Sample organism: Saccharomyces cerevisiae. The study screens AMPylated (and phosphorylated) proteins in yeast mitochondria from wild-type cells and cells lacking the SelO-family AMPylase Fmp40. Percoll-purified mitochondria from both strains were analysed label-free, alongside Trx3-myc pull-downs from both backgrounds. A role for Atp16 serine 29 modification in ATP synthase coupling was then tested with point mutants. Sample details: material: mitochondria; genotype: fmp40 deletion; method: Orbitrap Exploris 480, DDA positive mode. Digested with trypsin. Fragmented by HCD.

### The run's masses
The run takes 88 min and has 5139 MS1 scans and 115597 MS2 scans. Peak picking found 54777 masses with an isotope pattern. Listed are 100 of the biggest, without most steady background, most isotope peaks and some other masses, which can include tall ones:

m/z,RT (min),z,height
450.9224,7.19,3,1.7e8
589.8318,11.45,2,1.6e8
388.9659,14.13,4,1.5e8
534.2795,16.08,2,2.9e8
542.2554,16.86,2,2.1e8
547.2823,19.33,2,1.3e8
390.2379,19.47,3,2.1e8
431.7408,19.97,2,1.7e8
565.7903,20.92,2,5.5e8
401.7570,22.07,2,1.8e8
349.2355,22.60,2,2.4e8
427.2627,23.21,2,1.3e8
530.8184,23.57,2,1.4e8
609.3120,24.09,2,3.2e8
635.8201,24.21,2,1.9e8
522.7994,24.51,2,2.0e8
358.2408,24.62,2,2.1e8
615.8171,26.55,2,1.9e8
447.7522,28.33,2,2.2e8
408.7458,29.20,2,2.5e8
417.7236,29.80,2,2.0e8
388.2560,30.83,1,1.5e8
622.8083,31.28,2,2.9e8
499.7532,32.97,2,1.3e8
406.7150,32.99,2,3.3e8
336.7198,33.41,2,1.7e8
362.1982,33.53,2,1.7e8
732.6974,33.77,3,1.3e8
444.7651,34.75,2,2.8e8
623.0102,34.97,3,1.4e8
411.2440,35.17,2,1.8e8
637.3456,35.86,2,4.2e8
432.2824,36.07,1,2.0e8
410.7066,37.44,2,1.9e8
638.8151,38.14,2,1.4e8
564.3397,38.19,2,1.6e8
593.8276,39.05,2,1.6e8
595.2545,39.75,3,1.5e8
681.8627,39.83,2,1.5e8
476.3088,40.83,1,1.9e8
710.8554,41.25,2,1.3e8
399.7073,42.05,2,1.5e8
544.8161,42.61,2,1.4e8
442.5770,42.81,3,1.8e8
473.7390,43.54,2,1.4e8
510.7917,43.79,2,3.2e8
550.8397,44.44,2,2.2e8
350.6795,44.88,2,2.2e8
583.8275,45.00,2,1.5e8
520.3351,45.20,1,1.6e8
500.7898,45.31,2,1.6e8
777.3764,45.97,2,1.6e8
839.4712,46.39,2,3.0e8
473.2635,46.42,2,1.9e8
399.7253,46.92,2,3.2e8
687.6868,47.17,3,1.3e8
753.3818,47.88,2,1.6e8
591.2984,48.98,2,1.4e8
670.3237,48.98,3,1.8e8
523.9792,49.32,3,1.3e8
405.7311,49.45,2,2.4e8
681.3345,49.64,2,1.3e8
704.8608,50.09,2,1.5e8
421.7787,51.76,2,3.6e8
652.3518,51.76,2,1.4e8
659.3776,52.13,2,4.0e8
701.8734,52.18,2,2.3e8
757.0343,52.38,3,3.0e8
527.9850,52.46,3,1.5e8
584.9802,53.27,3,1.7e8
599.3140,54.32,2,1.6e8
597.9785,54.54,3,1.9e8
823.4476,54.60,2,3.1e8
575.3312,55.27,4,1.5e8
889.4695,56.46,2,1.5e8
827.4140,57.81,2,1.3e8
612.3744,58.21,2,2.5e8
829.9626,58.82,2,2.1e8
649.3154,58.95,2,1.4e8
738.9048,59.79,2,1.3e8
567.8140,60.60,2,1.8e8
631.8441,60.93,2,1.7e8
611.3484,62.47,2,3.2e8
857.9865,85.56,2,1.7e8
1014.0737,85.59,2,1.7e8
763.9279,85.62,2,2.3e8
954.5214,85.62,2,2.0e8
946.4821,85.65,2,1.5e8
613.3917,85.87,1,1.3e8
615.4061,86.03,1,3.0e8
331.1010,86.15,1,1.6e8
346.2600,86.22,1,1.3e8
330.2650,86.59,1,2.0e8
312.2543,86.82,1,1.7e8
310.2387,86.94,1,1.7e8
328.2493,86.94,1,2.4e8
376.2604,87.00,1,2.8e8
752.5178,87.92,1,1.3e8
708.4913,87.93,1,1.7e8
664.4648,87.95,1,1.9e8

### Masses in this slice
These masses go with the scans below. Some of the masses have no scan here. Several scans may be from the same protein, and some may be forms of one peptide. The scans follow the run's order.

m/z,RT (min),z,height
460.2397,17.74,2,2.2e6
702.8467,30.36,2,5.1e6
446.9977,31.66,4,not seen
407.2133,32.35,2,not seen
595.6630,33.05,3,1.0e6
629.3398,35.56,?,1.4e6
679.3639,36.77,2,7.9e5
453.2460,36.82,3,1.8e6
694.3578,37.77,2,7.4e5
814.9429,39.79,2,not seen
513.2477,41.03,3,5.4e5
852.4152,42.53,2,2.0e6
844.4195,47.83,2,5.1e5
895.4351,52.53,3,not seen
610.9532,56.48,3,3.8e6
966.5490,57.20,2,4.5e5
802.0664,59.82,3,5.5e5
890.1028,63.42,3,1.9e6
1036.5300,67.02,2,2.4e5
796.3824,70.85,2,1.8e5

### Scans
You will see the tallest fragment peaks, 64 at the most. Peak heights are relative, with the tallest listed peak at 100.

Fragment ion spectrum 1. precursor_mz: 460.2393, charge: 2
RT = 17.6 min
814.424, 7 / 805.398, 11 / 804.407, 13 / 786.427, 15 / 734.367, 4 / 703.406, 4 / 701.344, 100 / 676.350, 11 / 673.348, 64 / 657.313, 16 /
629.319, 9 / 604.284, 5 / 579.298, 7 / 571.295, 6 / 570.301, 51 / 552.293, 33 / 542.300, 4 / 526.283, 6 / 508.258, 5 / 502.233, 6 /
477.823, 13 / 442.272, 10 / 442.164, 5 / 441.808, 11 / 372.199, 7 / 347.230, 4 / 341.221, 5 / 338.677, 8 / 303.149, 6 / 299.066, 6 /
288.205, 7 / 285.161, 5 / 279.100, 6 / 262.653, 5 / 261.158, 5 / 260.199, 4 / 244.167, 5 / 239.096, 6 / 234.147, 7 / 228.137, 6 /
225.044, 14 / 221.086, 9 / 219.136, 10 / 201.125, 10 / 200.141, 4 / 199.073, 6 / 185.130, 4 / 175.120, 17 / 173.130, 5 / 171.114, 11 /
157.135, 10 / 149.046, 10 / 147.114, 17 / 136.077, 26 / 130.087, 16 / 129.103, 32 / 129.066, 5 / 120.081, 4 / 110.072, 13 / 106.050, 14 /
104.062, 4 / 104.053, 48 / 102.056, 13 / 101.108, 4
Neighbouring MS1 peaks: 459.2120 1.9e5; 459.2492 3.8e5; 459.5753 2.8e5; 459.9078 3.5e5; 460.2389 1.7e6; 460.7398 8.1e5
Fragment annotation: 106.05 y1 | 219.14 y2 | 372.20 b3 | 570.30 b5 | 701.34 b6 | 814.42 b7 | 201.13 y2-H2O | 552.29 b5-H2O | 673.35 a6 | 786.43 a7 | 104.05 Imm-M
Suggested sequence: RNTPTMLS
Certainty: 90%

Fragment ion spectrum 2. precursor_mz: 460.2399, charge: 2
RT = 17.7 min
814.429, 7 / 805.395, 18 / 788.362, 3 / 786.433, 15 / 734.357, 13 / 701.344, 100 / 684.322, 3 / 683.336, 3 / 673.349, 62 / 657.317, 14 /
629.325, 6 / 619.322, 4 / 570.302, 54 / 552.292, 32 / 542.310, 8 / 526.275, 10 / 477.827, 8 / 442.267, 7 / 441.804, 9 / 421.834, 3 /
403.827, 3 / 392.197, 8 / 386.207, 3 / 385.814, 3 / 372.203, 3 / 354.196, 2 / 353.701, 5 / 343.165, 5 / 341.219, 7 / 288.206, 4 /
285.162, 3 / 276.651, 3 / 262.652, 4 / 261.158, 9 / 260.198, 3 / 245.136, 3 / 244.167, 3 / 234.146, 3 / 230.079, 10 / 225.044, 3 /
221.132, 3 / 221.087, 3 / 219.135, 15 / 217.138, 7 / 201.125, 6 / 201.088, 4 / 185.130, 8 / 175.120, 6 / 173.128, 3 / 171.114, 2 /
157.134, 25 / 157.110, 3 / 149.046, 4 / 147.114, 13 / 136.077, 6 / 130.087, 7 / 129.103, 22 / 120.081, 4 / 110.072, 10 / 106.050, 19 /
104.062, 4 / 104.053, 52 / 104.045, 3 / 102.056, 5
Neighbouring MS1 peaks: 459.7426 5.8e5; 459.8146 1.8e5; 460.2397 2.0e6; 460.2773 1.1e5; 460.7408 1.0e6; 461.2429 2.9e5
Same precursor as scan 1 and at about the same time. The peaks in common include scan 1's b3, b5, b6, b7, y1 and y2.
Fragment annotation: 106.05 y1 | 219.14 y2 | 372.20 b3 | 570.30 b5 | 701.34 b6 | 814.43 b7 | 201.13 y2-H2O | 552.29 b5-H2O | 276.65 b5-H2O²⁺ | 683.34 b6-H2O | 684.32 b6-NH3 | 542.31 a5 | 673.35 a6 | 786.43 a7 | 104.05 Imm-M
Suggested sequence: RNTPTMLS
Certainty: 95%

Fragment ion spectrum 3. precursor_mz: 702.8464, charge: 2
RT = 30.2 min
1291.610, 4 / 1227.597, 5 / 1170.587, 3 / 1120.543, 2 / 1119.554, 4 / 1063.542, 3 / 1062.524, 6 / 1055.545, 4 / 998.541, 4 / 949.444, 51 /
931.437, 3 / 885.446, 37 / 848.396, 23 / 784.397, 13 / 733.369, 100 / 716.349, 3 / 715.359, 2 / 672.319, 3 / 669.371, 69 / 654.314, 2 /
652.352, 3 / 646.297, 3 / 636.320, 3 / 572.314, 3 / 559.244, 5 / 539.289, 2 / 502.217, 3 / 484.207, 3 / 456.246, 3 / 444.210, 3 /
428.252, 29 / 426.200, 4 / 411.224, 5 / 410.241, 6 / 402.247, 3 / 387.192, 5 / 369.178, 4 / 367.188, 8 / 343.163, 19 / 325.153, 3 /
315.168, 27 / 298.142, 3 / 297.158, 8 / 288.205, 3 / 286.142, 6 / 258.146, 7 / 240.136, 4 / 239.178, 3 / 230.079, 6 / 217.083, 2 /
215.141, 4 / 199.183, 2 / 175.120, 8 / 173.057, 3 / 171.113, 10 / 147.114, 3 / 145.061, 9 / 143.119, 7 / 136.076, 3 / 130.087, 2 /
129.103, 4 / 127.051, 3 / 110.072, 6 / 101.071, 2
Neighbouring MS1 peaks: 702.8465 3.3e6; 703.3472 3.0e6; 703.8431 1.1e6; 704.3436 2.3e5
Fragment annotation: 175.12 y1 | 288.21 y2 | 402.25 y3 | 636.32 y5 | 733.37 y6 | 367.19 y6²⁺ | 848.40 y7 | 949.44 y8 | 1062.52 y9 | 1119.55 y10 | 1291.61 y12 | 646.30 y12²⁺ | 171.11 b2 | 286.14 b3 | 343.16 b4 | 456.25 b5 | 672.32 b7 | 572.31 y5-CH4SO | 669.37 y6-CH4SO | 715.36 y6-H2O | 716.35 y6-NH3 | 784.40 y7-CH4SO | 885.45 y8-CH4SO | 931.44 y8-H2O | 1055.55 y10-CH4SO | 1170.59 y11-CH4SO | 1227.60 y12-CH4SO | 325.15 b4-H2O | 539.29 b6-H2O | 654.31 b7-H2O | 143.12 a2 | 258.15 a3 | 315.17 a4 | 428.25 a5 | 145.06 internal GN[Deamidated]-CO | 173.06 internal GN[Deamidated] | 215.14 internal IT | 217.08 internal TD | 230.08 internal GN[Deamidated]G | 387.19 internal N[Deamidated]GIT
Suggested sequence: LGN[Deamidated]GITDPSM[Oxidation]NIR
Certainty: 99%

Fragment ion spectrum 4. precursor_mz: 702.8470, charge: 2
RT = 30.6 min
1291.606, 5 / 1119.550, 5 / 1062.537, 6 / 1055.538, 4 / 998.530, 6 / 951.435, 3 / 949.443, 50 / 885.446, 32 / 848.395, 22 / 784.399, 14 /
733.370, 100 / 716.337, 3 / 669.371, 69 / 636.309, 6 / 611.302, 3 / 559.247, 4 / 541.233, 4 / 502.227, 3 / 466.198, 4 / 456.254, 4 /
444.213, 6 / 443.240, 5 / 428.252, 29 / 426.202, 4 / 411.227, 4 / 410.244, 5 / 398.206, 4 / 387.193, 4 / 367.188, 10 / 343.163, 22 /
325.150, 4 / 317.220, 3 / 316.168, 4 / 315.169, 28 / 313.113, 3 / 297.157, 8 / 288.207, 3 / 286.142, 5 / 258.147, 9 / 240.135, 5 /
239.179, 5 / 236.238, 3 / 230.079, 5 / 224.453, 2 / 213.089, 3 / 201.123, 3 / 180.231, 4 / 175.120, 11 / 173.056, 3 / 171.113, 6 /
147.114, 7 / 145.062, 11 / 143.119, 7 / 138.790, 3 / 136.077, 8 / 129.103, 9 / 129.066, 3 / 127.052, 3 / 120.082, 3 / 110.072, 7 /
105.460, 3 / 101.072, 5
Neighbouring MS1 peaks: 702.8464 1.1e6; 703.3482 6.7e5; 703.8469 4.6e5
The same precursor as scan 3 and at about the same time. Recurring here: scan 3's y5, y6, y6²⁺, y7, y8, y9, y10 and y12.
Fragment annotation: 175.12 y1 | 288.21 y2 | 636.31 y5 | 733.37 y6 | 367.19 y6²⁺ | 848.40 y7 | 949.44 y8 | 1062.54 y9 | 1119.55 y10 | 1291.61 y12 | 171.11 b2 | 286.14 b3 | 343.16 b4 | 456.25 b5 | 669.37 y6-CH4SO | 716.34 y6-NH3 | 784.40 y7-CH4SO | 885.45 y8-CH4SO | 998.53 y9-CH4SO | 325.15 b4-H2O | 143.12 a2 | 258.15 a3 | 315.17 a4 | 428.25 a5 | 145.06 internal GN[Deamidated]-CO | 173.06 internal GN[Deamidated] | 213.09 internal DP | 230.08 internal GN[Deamidated]G
Suggested sequence: LGN[Deamidated]GITDPSM[Oxidation]NIR
Certainty: 99%

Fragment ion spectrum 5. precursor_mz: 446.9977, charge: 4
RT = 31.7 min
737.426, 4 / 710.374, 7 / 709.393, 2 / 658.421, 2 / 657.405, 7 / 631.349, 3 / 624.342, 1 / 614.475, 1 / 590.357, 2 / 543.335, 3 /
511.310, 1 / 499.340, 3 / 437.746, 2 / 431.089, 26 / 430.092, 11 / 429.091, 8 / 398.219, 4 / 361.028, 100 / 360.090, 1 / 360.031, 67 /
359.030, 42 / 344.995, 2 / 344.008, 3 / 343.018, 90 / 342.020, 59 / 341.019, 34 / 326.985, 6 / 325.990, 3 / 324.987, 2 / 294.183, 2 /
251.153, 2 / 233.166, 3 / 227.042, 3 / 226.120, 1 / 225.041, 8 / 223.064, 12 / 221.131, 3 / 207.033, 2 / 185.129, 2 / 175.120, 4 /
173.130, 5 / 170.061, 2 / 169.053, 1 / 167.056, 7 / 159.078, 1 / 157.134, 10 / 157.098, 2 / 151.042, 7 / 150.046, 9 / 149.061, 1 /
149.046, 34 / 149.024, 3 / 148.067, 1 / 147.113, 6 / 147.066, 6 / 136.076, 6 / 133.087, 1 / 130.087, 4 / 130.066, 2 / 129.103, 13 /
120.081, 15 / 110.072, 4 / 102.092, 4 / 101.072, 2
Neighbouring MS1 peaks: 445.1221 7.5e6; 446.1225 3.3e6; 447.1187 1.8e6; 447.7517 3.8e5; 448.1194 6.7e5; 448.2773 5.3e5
Fragment annotation: 175.12 y1 | 499.34 y4 | 657.41 y6 | 251.15 b2 | 398.22 b3 | 511.31 b4 | 110.07 Imm-H | 120.08 Imm-F
Suggested sequence: LHFLASSGDSISAPVKR
Certainty: 90%

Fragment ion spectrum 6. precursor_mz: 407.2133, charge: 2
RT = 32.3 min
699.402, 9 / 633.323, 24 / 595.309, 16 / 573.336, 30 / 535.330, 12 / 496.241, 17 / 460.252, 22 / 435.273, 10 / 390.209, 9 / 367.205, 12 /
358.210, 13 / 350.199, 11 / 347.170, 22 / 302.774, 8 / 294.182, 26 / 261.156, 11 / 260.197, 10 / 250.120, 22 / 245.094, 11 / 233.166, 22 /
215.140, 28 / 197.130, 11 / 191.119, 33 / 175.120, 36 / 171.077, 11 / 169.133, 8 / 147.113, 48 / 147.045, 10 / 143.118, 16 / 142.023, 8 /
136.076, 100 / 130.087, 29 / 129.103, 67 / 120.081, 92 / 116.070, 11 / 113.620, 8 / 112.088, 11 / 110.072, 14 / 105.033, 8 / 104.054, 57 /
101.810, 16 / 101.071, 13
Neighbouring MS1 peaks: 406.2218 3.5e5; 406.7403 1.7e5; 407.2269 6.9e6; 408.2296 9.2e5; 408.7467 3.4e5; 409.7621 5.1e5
Fragment annotation: 147.11 y1 | 294.18 y2 | 496.24 y4 | 595.31 y5 | 129.10 y1-H2O | 130.09 y1-NH3 | 191.12 a2 | 120.08 Imm-F
Suggested sequence: AFVSDFK
Certainty: 80%
Other possibilities: none of these (confidence 20%)

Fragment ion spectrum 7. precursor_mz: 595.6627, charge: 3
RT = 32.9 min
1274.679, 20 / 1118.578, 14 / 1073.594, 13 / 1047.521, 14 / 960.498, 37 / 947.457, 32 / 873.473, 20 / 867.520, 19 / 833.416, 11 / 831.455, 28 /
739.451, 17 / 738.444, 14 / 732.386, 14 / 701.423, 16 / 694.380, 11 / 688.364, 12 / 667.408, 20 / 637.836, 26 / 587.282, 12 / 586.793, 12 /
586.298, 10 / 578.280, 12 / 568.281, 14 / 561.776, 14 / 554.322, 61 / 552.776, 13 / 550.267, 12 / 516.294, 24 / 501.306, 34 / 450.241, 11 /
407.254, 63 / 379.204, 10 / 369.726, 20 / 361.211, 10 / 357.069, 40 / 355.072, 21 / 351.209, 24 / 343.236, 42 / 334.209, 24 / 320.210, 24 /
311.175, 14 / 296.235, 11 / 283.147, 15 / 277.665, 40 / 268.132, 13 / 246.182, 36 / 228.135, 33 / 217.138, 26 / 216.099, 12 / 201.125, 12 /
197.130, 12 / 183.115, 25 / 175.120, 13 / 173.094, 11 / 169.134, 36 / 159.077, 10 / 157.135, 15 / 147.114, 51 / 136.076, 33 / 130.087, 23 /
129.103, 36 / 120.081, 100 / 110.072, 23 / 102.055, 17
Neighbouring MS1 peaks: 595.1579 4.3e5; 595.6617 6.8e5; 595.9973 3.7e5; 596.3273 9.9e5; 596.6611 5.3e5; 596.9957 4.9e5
Fragment annotation: 147.11 y1 | 246.18 y2 | 343.24 y3 | 501.31 y5 | 701.42 y7 | 873.47 y9 | 960.50 y10 | 1118.58 y12 | 407.25 b3 | 554.32 b4 | 277.67 b4²⁺ | 667.41 b5 | 334.21 b5²⁺ | 738.44 b6 | 369.73 b6²⁺ | 586.30 b11²⁺ | 129.10 y1-H2O | 130.09 y1-NH3 | 361.21 b6-NH3²⁺ | 159.08 internal AS | 169.13 internal PV-CO | 183.12 internal SI-H2O | 197.13 internal PV | 201.13 internal SI | 110.07 Imm-H | 120.08 Imm-F
Suggested sequence: RLHFLASSGDSISAPVK
Certainty: 99%

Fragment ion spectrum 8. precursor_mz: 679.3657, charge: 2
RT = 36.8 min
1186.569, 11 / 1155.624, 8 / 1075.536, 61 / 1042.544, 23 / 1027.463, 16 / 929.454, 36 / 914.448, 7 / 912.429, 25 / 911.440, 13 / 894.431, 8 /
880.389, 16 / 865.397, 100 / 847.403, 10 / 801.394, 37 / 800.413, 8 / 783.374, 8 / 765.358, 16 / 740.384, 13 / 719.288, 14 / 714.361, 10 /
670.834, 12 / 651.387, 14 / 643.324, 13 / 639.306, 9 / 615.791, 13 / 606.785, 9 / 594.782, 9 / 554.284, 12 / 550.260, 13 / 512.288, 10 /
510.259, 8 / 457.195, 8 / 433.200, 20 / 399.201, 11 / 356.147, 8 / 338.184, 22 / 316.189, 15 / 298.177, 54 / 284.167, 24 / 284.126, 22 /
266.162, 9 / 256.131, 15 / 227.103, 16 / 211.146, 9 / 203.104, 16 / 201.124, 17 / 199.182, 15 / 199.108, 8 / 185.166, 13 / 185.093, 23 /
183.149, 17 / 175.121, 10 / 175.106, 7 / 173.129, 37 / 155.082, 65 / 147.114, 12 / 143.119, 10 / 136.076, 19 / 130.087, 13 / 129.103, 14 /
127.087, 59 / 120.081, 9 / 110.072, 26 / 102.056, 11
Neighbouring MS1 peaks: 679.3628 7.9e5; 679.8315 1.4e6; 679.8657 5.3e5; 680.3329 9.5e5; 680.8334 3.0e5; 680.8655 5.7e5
Fragment annotation: 147.11 y1 | 284.17 y2 | 399.20 y3 | 512.29 y4 | 643.32 y5 | 714.36 y6 | 801.39 y7 | 929.45 y8 | 1042.54 y9 | 1155.62 y10 | 203.10 b2 | 316.19 b3 | 129.10 y1-H2O | 130.09 y1-NH3 | 266.16 y2-H2O | 783.37 y7-H2O | 911.44 y8-H2O | 912.43 y8-NH3 | 185.09 b2-H2O | 298.18 b3-H2O | 175.11 a2 | 110.07 Imm-H
Suggested sequence: TTLIQSAMIDHK
Certainty: 99%
Likely interfering peptide: GPEPLPEETFDK/2 at m/z 679.83, with 155.08 b2 | 284.13 b3 | 510.26 y4 | 865.40 y7 | 1075.54 y9

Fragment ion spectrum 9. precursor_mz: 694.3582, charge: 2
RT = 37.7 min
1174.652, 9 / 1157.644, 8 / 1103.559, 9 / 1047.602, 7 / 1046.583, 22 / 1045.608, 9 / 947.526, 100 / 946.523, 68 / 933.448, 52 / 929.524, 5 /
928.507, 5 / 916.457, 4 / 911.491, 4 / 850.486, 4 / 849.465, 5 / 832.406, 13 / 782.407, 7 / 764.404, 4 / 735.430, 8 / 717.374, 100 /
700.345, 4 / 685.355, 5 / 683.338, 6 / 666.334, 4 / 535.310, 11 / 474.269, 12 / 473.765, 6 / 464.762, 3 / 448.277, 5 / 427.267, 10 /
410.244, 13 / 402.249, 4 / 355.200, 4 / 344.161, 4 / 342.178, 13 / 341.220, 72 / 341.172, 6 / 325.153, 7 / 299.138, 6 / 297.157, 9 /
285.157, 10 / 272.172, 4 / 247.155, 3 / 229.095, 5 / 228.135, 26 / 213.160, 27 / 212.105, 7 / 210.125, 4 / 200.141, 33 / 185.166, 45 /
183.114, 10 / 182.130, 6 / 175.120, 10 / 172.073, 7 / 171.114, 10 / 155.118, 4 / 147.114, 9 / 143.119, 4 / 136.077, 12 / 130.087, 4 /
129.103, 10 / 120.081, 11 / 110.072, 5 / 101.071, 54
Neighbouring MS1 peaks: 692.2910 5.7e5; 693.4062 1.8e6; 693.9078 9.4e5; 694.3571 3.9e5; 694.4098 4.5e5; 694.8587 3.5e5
Compared with scan 3, this peptide measures about 16.98 Da lighter. Shared peaks include scan 3's b2, y1 and y3.
Fragment annotation: 175.12 y1 | 402.25 y3 | 717.37 y6 | 832.41 y7 | 933.45 y8 | 1103.56 y10 | 171.11 b2 | 285.16 b3 | 342.18 b4 | 700.35 y6-NH3 | 325.15 b4-NH3 | 143.12 a2 | 685.36 prec-H2O²⁺ | 229.10 internal GNG
Suggested sequence: LGNGITDPSMNIR
Certainty: 99%
Likely interfering peptide: LVQVPNSISTTVK/2 at m/z 693.41, with 147.11 y1 | 213.16 b2 | 341.22 b3 | 448.28 y4 | 535.31 y5 | 735.43 y7 | 946.52 y9

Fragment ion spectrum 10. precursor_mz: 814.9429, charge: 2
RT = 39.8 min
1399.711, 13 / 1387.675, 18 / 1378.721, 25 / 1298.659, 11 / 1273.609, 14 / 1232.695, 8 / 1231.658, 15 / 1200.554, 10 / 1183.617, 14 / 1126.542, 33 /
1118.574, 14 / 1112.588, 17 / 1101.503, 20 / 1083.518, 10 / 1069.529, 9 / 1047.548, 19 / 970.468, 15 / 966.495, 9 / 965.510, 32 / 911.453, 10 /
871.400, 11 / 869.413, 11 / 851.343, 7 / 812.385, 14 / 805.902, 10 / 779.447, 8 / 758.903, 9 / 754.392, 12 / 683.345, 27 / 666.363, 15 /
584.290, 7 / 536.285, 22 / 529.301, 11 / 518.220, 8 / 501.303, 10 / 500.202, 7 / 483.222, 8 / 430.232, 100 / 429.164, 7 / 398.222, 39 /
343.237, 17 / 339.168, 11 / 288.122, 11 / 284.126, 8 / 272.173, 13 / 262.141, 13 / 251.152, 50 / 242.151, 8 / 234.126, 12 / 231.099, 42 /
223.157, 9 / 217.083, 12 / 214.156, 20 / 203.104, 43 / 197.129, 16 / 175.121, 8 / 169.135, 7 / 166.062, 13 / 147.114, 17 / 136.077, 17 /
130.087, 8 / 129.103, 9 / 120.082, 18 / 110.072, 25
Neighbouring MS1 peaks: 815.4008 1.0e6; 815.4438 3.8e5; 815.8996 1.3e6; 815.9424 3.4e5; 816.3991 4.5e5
Compared with scan 5, the neutral mass is about 156.09 Da lighter. The peaks in common include that scan's b2 and b3. Shifted by that mass: scan 5's y6 to 501.30 (y5 here).
Fragment annotation: 147.11 y1 | 343.24 y3 | 501.30 y5 | 1047.55 y11 | 1118.57 y12 | 1231.66 y13 | 1378.72 y14 | 251.15 b2 | 398.22 b3 | 129.10 y1-H2O | 130.09 y1-NH3 | 683.35 b14-H2O²⁺ | 223.16 a2 | 110.07 Imm-H | 120.08 Imm-F
Suggested sequence: LHFLASSGDSISAPVK
Certainty: 90%

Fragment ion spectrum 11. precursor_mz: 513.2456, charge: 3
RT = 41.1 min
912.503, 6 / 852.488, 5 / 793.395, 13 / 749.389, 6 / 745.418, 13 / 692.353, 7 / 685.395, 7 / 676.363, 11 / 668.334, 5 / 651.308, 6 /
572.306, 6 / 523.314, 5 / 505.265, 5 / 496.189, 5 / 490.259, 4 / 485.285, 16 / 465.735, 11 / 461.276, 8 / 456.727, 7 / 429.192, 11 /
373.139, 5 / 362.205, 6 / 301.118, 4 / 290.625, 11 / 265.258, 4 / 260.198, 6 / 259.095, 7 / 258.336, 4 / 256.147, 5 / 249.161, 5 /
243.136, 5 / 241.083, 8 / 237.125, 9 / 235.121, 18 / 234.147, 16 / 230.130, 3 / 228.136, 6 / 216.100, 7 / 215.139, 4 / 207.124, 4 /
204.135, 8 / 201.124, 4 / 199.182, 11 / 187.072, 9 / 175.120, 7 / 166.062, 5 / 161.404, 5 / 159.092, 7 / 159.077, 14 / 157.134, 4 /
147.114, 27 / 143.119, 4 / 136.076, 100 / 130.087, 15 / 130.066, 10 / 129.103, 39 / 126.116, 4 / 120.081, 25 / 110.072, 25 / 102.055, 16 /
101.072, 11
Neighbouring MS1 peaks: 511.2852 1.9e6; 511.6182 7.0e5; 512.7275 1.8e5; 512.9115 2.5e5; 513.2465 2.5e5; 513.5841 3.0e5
Fragment annotation: -
Suggested sequence: no confident match

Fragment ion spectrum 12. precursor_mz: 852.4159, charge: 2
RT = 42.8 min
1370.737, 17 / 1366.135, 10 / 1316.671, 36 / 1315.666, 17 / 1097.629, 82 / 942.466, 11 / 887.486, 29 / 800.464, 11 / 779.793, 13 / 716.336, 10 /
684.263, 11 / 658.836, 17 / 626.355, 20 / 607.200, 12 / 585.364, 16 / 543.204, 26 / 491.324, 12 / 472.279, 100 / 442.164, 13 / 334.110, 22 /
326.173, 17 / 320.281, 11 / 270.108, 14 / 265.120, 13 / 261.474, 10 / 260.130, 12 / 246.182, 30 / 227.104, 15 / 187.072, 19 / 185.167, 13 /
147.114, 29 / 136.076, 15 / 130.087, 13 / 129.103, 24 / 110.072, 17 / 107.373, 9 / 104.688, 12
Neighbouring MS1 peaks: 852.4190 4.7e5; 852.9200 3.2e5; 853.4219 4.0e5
Fragment annotation: 147.11 y1 | 246.18 y2 | 472.28 y4 | 585.36 y5 | 800.46 y7 | 887.49 y8 | 1097.63 y10 | 1370.74 y13 | 187.07 b2 | 334.11 b3 | 607.20 b6 | 129.10 y1-H2O | 130.09 y1-NH3 | 270.11 b3-CH4SO | 543.20 b6-CH4SO | 227.10 internal PE | 326.17 internal PEV | 626.36 internal PLSTNI
Suggested sequence: DAM[Oxidation]N[Deamidated]GTPLSTNIPEVK
Certainty: 90%

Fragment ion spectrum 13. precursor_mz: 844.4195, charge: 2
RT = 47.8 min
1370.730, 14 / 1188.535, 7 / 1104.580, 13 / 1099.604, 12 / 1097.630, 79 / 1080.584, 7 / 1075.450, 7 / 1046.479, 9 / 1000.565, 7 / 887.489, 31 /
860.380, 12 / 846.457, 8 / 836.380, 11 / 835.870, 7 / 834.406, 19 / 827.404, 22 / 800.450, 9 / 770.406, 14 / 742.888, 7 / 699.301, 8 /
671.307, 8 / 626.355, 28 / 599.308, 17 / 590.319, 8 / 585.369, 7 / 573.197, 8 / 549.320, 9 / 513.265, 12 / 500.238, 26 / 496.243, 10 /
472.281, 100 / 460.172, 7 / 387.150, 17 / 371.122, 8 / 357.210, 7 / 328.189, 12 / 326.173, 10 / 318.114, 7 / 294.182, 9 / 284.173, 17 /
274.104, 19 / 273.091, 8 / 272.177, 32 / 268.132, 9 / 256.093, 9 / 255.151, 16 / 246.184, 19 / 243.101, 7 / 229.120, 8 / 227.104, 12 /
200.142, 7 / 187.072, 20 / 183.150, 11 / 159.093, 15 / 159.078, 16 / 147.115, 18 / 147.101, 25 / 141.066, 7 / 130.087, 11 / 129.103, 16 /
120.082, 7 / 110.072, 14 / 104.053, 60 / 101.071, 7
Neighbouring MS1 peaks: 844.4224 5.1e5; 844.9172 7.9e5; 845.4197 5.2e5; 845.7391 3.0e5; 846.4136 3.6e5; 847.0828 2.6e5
Relative to scan 12, the neutral mass is about 15.99 Da lighter. Shared peaks include that scan's y1, y2, y4, y5, y7, y8, y10 and y13. Shifted by that mass: that scan's b3 to 318.11.
Fragment annotation: 147.12 y1 | 246.18 y2 | 472.28 y4 | 585.37 y5 | 800.45 y7 | 887.49 y8 | 1000.57 y9 | 1097.63 y10 | 549.32 y10²⁺ | 1370.73 y13 | 187.07 b2 | 318.11 b3 | 129.10 y1-H2O | 130.09 y1-NH3 | 357.21 y3-H2O | 573.20 b6-H2O | 159.08 a2 | 227.10 internal PE | 229.12 internal EV | 256.09 internal N[Deamidated]GT-H2O | 274.10 internal N[Deamidated]GT | 326.17 internal PEV | 626.36 internal PLSTNI | 104.05 Imm-M
Suggested sequence: DAMN[Deamidated]GTPLSTNIPEVK
Certainty: 90%

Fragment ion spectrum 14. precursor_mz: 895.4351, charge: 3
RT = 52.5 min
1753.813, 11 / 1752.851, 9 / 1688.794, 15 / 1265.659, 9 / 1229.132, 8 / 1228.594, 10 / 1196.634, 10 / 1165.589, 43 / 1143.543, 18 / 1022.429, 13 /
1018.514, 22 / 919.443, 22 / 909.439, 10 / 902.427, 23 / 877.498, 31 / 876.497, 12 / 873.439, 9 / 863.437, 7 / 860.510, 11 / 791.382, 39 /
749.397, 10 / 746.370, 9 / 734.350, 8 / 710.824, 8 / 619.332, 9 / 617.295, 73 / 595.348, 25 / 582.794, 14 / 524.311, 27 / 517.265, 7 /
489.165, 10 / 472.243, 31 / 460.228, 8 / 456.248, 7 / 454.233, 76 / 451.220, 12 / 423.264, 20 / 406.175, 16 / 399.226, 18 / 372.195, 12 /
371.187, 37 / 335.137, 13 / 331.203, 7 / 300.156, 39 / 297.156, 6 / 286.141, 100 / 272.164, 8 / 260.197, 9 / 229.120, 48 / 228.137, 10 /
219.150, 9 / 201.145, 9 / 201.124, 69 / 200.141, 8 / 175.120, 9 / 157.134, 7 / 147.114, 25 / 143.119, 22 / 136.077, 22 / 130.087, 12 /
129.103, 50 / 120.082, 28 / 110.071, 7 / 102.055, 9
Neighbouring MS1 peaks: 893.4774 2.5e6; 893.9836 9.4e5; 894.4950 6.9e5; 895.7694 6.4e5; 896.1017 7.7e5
Fragment annotation: 147.11 y1 | 619.33 y5 | 791.38 y7 | 919.44 y8 | 460.23 y8²⁺ | 1018.51 y9 | 1165.59 y10 | 1143.54 y20²⁺ | 1228.59 y22²⁺ | 229.12 b2 | 286.14 b3 | 399.23 b4 | 456.25 b5 | 710.82 b13²⁺ | 129.10 y1-H2O | 130.09 y1-NH3 | 451.22 y8-H2O²⁺ | 201.12 a2 | 200.14 internal AK | 228.14 internal VQ | 335.14 internal GYN | 406.18 internal GYNA | 489.17 internal PDM[Oxidation]E | 102.06 Imm-E | 120.08 Imm-F | 136.08 Imm-Y
Suggested sequence: DLGIGYNAKPDM[Oxidation]EVFVQGDETLEK
Certainty: 99%

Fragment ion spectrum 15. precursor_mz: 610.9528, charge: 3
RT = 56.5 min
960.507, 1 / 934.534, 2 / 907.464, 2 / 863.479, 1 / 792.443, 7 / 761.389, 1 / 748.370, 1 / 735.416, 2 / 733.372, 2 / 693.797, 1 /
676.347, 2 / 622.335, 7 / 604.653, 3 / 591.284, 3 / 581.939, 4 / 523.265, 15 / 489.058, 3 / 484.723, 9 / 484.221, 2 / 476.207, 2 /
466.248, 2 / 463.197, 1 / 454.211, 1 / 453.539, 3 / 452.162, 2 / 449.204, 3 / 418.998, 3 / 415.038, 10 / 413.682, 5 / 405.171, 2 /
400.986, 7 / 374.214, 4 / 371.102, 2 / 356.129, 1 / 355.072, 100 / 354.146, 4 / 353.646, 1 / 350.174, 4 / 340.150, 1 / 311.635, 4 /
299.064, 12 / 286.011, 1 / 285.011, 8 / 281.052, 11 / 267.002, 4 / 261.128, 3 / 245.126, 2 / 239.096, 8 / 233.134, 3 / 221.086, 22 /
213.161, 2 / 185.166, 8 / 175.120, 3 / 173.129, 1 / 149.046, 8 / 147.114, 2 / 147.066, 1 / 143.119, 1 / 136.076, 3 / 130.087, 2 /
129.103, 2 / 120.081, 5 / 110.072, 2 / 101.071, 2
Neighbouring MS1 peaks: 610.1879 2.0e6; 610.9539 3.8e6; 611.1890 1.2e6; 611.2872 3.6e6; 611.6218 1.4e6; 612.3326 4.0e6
Fragment annotation: -
Suggested sequence: no confident match

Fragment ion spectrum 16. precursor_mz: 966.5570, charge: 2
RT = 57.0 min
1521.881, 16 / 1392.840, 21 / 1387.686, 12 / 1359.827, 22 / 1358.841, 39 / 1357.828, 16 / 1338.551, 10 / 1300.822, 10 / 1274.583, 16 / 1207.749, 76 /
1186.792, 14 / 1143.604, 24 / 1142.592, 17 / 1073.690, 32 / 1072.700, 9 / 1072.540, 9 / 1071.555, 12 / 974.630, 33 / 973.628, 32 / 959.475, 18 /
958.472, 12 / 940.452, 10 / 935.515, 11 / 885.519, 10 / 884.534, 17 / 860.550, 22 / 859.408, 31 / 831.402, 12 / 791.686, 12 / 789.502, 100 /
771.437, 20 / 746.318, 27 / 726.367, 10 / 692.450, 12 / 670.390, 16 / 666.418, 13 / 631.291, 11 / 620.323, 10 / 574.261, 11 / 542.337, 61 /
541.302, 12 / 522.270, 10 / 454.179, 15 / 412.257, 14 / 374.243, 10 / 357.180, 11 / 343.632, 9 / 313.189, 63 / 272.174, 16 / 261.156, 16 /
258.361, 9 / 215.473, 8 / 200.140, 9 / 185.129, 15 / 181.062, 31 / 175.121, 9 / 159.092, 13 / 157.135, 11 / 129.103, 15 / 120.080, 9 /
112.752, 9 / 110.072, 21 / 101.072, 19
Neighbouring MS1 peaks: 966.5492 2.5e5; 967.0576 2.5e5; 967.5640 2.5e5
Fragment annotation: 175.12 y1 | 272.17 y2 | 692.45 y6 | 789.50 y7 | 860.55 y8 | 973.63 y9 | 1072.70 y10 | 1300.82 y12 | 1357.83 y13 | 574.26 b5 | 631.29 b6 | 746.32 b7 | 859.41 b8 | 958.47 b9 | 1071.56 b10 | 1142.59 b11 | 620.32 b12²⁺ | 940.45 b9-H2O | 831.40 a8 | 110.07 Imm-H | 120.08 Imm-F | 959.48 b9 M+1 | 974.63 y9 M+1 | 1143.60 b11 M+1 | 1358.84 y13 M+1
Suggested sequence: FSTTHGDIVLAPPPIIPR at M+1
Certainty: 90%

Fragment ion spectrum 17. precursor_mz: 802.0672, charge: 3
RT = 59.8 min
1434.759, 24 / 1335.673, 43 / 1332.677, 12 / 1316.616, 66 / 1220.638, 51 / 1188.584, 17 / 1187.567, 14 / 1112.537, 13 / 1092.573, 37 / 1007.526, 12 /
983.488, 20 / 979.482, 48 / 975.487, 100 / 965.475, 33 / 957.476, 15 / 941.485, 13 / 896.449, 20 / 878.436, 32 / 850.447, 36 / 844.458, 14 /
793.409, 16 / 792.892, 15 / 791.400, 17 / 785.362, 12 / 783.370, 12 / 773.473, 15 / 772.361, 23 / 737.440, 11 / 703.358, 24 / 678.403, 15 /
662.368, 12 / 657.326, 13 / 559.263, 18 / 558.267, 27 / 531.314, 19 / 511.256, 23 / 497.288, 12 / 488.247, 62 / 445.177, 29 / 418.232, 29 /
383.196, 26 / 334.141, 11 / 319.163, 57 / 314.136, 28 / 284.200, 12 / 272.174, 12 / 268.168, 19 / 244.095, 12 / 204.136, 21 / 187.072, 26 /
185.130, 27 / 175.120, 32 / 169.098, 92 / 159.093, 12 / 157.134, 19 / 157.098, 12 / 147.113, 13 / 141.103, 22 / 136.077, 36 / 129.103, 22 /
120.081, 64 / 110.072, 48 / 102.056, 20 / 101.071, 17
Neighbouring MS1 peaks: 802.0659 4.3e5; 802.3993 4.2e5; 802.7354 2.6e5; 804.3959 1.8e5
Fragment annotation: 147.11 y1 | 204.14 y2 | 319.16 y3 | 418.23 y4 | 531.31 y5 | 791.40 y7 | 878.44 y8 | 975.49 y9 | 488.25 y9²⁺ | 185.13 b2 | 783.37 b8 | 896.45 b9 | 983.49 b10 | 1187.57 b12 | 1316.62 b13 | 129.10 y1-H2O | 957.48 y9-H2O | 268.17 b3-H2O | 965.48 b10-H2O | 1112.54 b11-H2O | 157.13 a2 | 187.07 internal GE | 314.14 internal PSE | 334.14 internal FGE | 445.18 internal PSEM | 102.06 Imm-E | 110.07 Imm-H | 120.08 Imm-F
Suggested sequence: IATGTHSDLSFGELPSEMIVN[Deamidated]GK
Certainty: 99%

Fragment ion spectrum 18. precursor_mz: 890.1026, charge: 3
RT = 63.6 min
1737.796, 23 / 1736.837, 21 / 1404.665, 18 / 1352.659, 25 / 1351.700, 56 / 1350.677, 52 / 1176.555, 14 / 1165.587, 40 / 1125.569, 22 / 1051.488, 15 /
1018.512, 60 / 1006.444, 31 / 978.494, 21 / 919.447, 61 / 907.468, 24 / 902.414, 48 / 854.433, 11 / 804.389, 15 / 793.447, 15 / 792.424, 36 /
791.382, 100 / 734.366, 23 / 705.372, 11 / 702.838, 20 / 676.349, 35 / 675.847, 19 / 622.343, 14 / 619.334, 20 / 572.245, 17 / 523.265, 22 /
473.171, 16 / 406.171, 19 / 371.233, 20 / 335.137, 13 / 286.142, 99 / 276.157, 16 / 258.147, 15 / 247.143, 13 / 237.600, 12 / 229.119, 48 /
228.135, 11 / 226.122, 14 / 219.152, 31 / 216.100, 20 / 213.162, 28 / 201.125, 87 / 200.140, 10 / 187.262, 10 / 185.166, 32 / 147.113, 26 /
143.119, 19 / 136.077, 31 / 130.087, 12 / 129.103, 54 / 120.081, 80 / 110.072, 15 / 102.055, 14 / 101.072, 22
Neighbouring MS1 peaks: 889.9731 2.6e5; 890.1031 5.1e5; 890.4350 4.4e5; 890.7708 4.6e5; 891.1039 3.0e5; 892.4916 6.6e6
Against scan 14, the neutral mass is about 16.00 Da lighter. Recurring here: scan 14's b2, b3, y1, y5, y7, y8, y9 and y10. Moved by the same mass, divided by the ion's charge: that scan's b13²⁺ to 702.84.
Fragment annotation: 147.11 y1 | 276.16 y2 | 619.33 y5 | 734.37 y6 | 791.38 y7 | 919.45 y8 | 1018.51 y9 | 1165.59 y10 | 1736.84 y15 | 229.12 b2 | 286.14 b3 | 804.39 b8 | 1404.67 b13 | 702.84 b13²⁺ | 129.10 y1-H2O | 130.09 y1-NH3 | 371.23 y3-H2O | 902.41 y8-NH3 | 201.13 a2 | 258.15 a3 | 200.14 internal AK | 219.15 internal VF-CO | 228.14 internal VQ | 247.14 internal VF | 335.14 internal GYN | 473.17 internal PDME | 572.25 internal PDMEV | 101.07 Imm-Q | 102.06 Imm-E | 120.08 Imm-F | 136.08 Imm-Y
Suggested sequence: DLGIGYNAKPDMEVFVQGDETLEK
Certainty: 99%

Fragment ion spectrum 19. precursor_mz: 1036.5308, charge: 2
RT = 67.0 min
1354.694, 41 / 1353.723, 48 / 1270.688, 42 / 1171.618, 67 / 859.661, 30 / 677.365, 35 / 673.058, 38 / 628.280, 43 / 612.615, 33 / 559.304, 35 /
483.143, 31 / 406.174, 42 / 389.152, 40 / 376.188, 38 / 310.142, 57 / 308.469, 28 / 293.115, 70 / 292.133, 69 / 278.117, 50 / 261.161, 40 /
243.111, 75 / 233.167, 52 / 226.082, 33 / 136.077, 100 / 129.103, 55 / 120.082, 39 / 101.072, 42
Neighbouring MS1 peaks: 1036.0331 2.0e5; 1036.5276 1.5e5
Fragment annotation: -
Suggested sequence: no peptide assigned

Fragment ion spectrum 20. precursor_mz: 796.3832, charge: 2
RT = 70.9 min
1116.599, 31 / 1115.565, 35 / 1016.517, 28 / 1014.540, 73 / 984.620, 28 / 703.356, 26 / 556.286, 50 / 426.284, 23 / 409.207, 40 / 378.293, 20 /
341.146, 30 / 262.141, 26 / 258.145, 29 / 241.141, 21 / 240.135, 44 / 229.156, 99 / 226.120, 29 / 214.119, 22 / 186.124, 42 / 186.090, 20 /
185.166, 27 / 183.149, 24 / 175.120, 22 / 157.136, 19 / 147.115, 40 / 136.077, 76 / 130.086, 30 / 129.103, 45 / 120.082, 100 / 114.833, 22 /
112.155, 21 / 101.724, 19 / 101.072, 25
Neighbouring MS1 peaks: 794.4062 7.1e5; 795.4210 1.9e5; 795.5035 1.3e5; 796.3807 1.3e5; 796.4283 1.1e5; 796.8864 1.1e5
Fragment annotation: 147.12 y1 | 262.14 y2 | 409.21 y3 | 556.29 y4 | 703.36 y5 | 1014.54 y8 | 1115.57 y9 | 186.09 b2 | 129.10 y1-H2O | 130.09 y1-NH3 | 120.08 Imm-F
Suggested sequence: ANGSM[Oxidation]TPTLFFFDK
Certainty: 99%

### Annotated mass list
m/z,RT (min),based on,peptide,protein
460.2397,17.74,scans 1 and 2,RNTPTMLS,ISU1
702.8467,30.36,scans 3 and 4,LGN[Deamidated]GITDPSM[Oxidation]NIR,YGR021W
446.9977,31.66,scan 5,LHFLASSGDSISAPVKR,a variant or close relative of MGR1
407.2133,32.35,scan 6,AFVSDFK (uncertain),"VMA5, if the peptide is right"
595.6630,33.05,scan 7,RLHFLASSGDSISAPVK,MGR1
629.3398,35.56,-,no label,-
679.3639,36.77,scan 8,TTLIQSAMIDHK,YFR045W (or a close relative)
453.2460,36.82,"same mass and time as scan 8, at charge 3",TTLIQSAMIDHK,YFR045W (or a close relative)
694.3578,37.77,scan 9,LGNGITDPSMNIR,YGR021W
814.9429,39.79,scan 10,LHFLASSGDSISAPVK,MGR1
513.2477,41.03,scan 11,no label,-
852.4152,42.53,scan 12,DAM[Oxidation]N[Deamidated]GTPLSTNIPEVK,MGR1
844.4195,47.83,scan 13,DAMN[Deamidated]GTPLSTNIPEVK,MGR1
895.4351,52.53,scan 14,DLGIGYNAKPDM[Oxidation]EVFVQGDETLEK,YGR021W
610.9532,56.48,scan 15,no label,-
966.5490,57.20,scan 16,FSTTHGDIVLAPPPIIPR at M+1,MGR1
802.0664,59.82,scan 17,IATGTHSDLSFGELPSEMIVN[Deamidated]GK,MGR1
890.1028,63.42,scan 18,DLGIGYNAKPDMEVFVQGDETLEK,YGR021W
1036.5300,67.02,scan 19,no label,-
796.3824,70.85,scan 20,ANGSM[Oxidation]TPTLFFFDK,YGR021W

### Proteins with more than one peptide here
- Scans 3, 4, 9, 14, 18 and 20: 3 peptides of Probable transcriptional regulatory protein HAH1 (YGR021W, P53212). These scans cover residues 63-75, 151-164 and 243-266 of its 290 residues.
- Scans 5, 7, 10, 12, 13, 16 and 17: 6 peptides of Mitochondrial inner membrane i-AAA protease supercomplex subunit MGR1 (MGR1, P25573) or of its close relatives.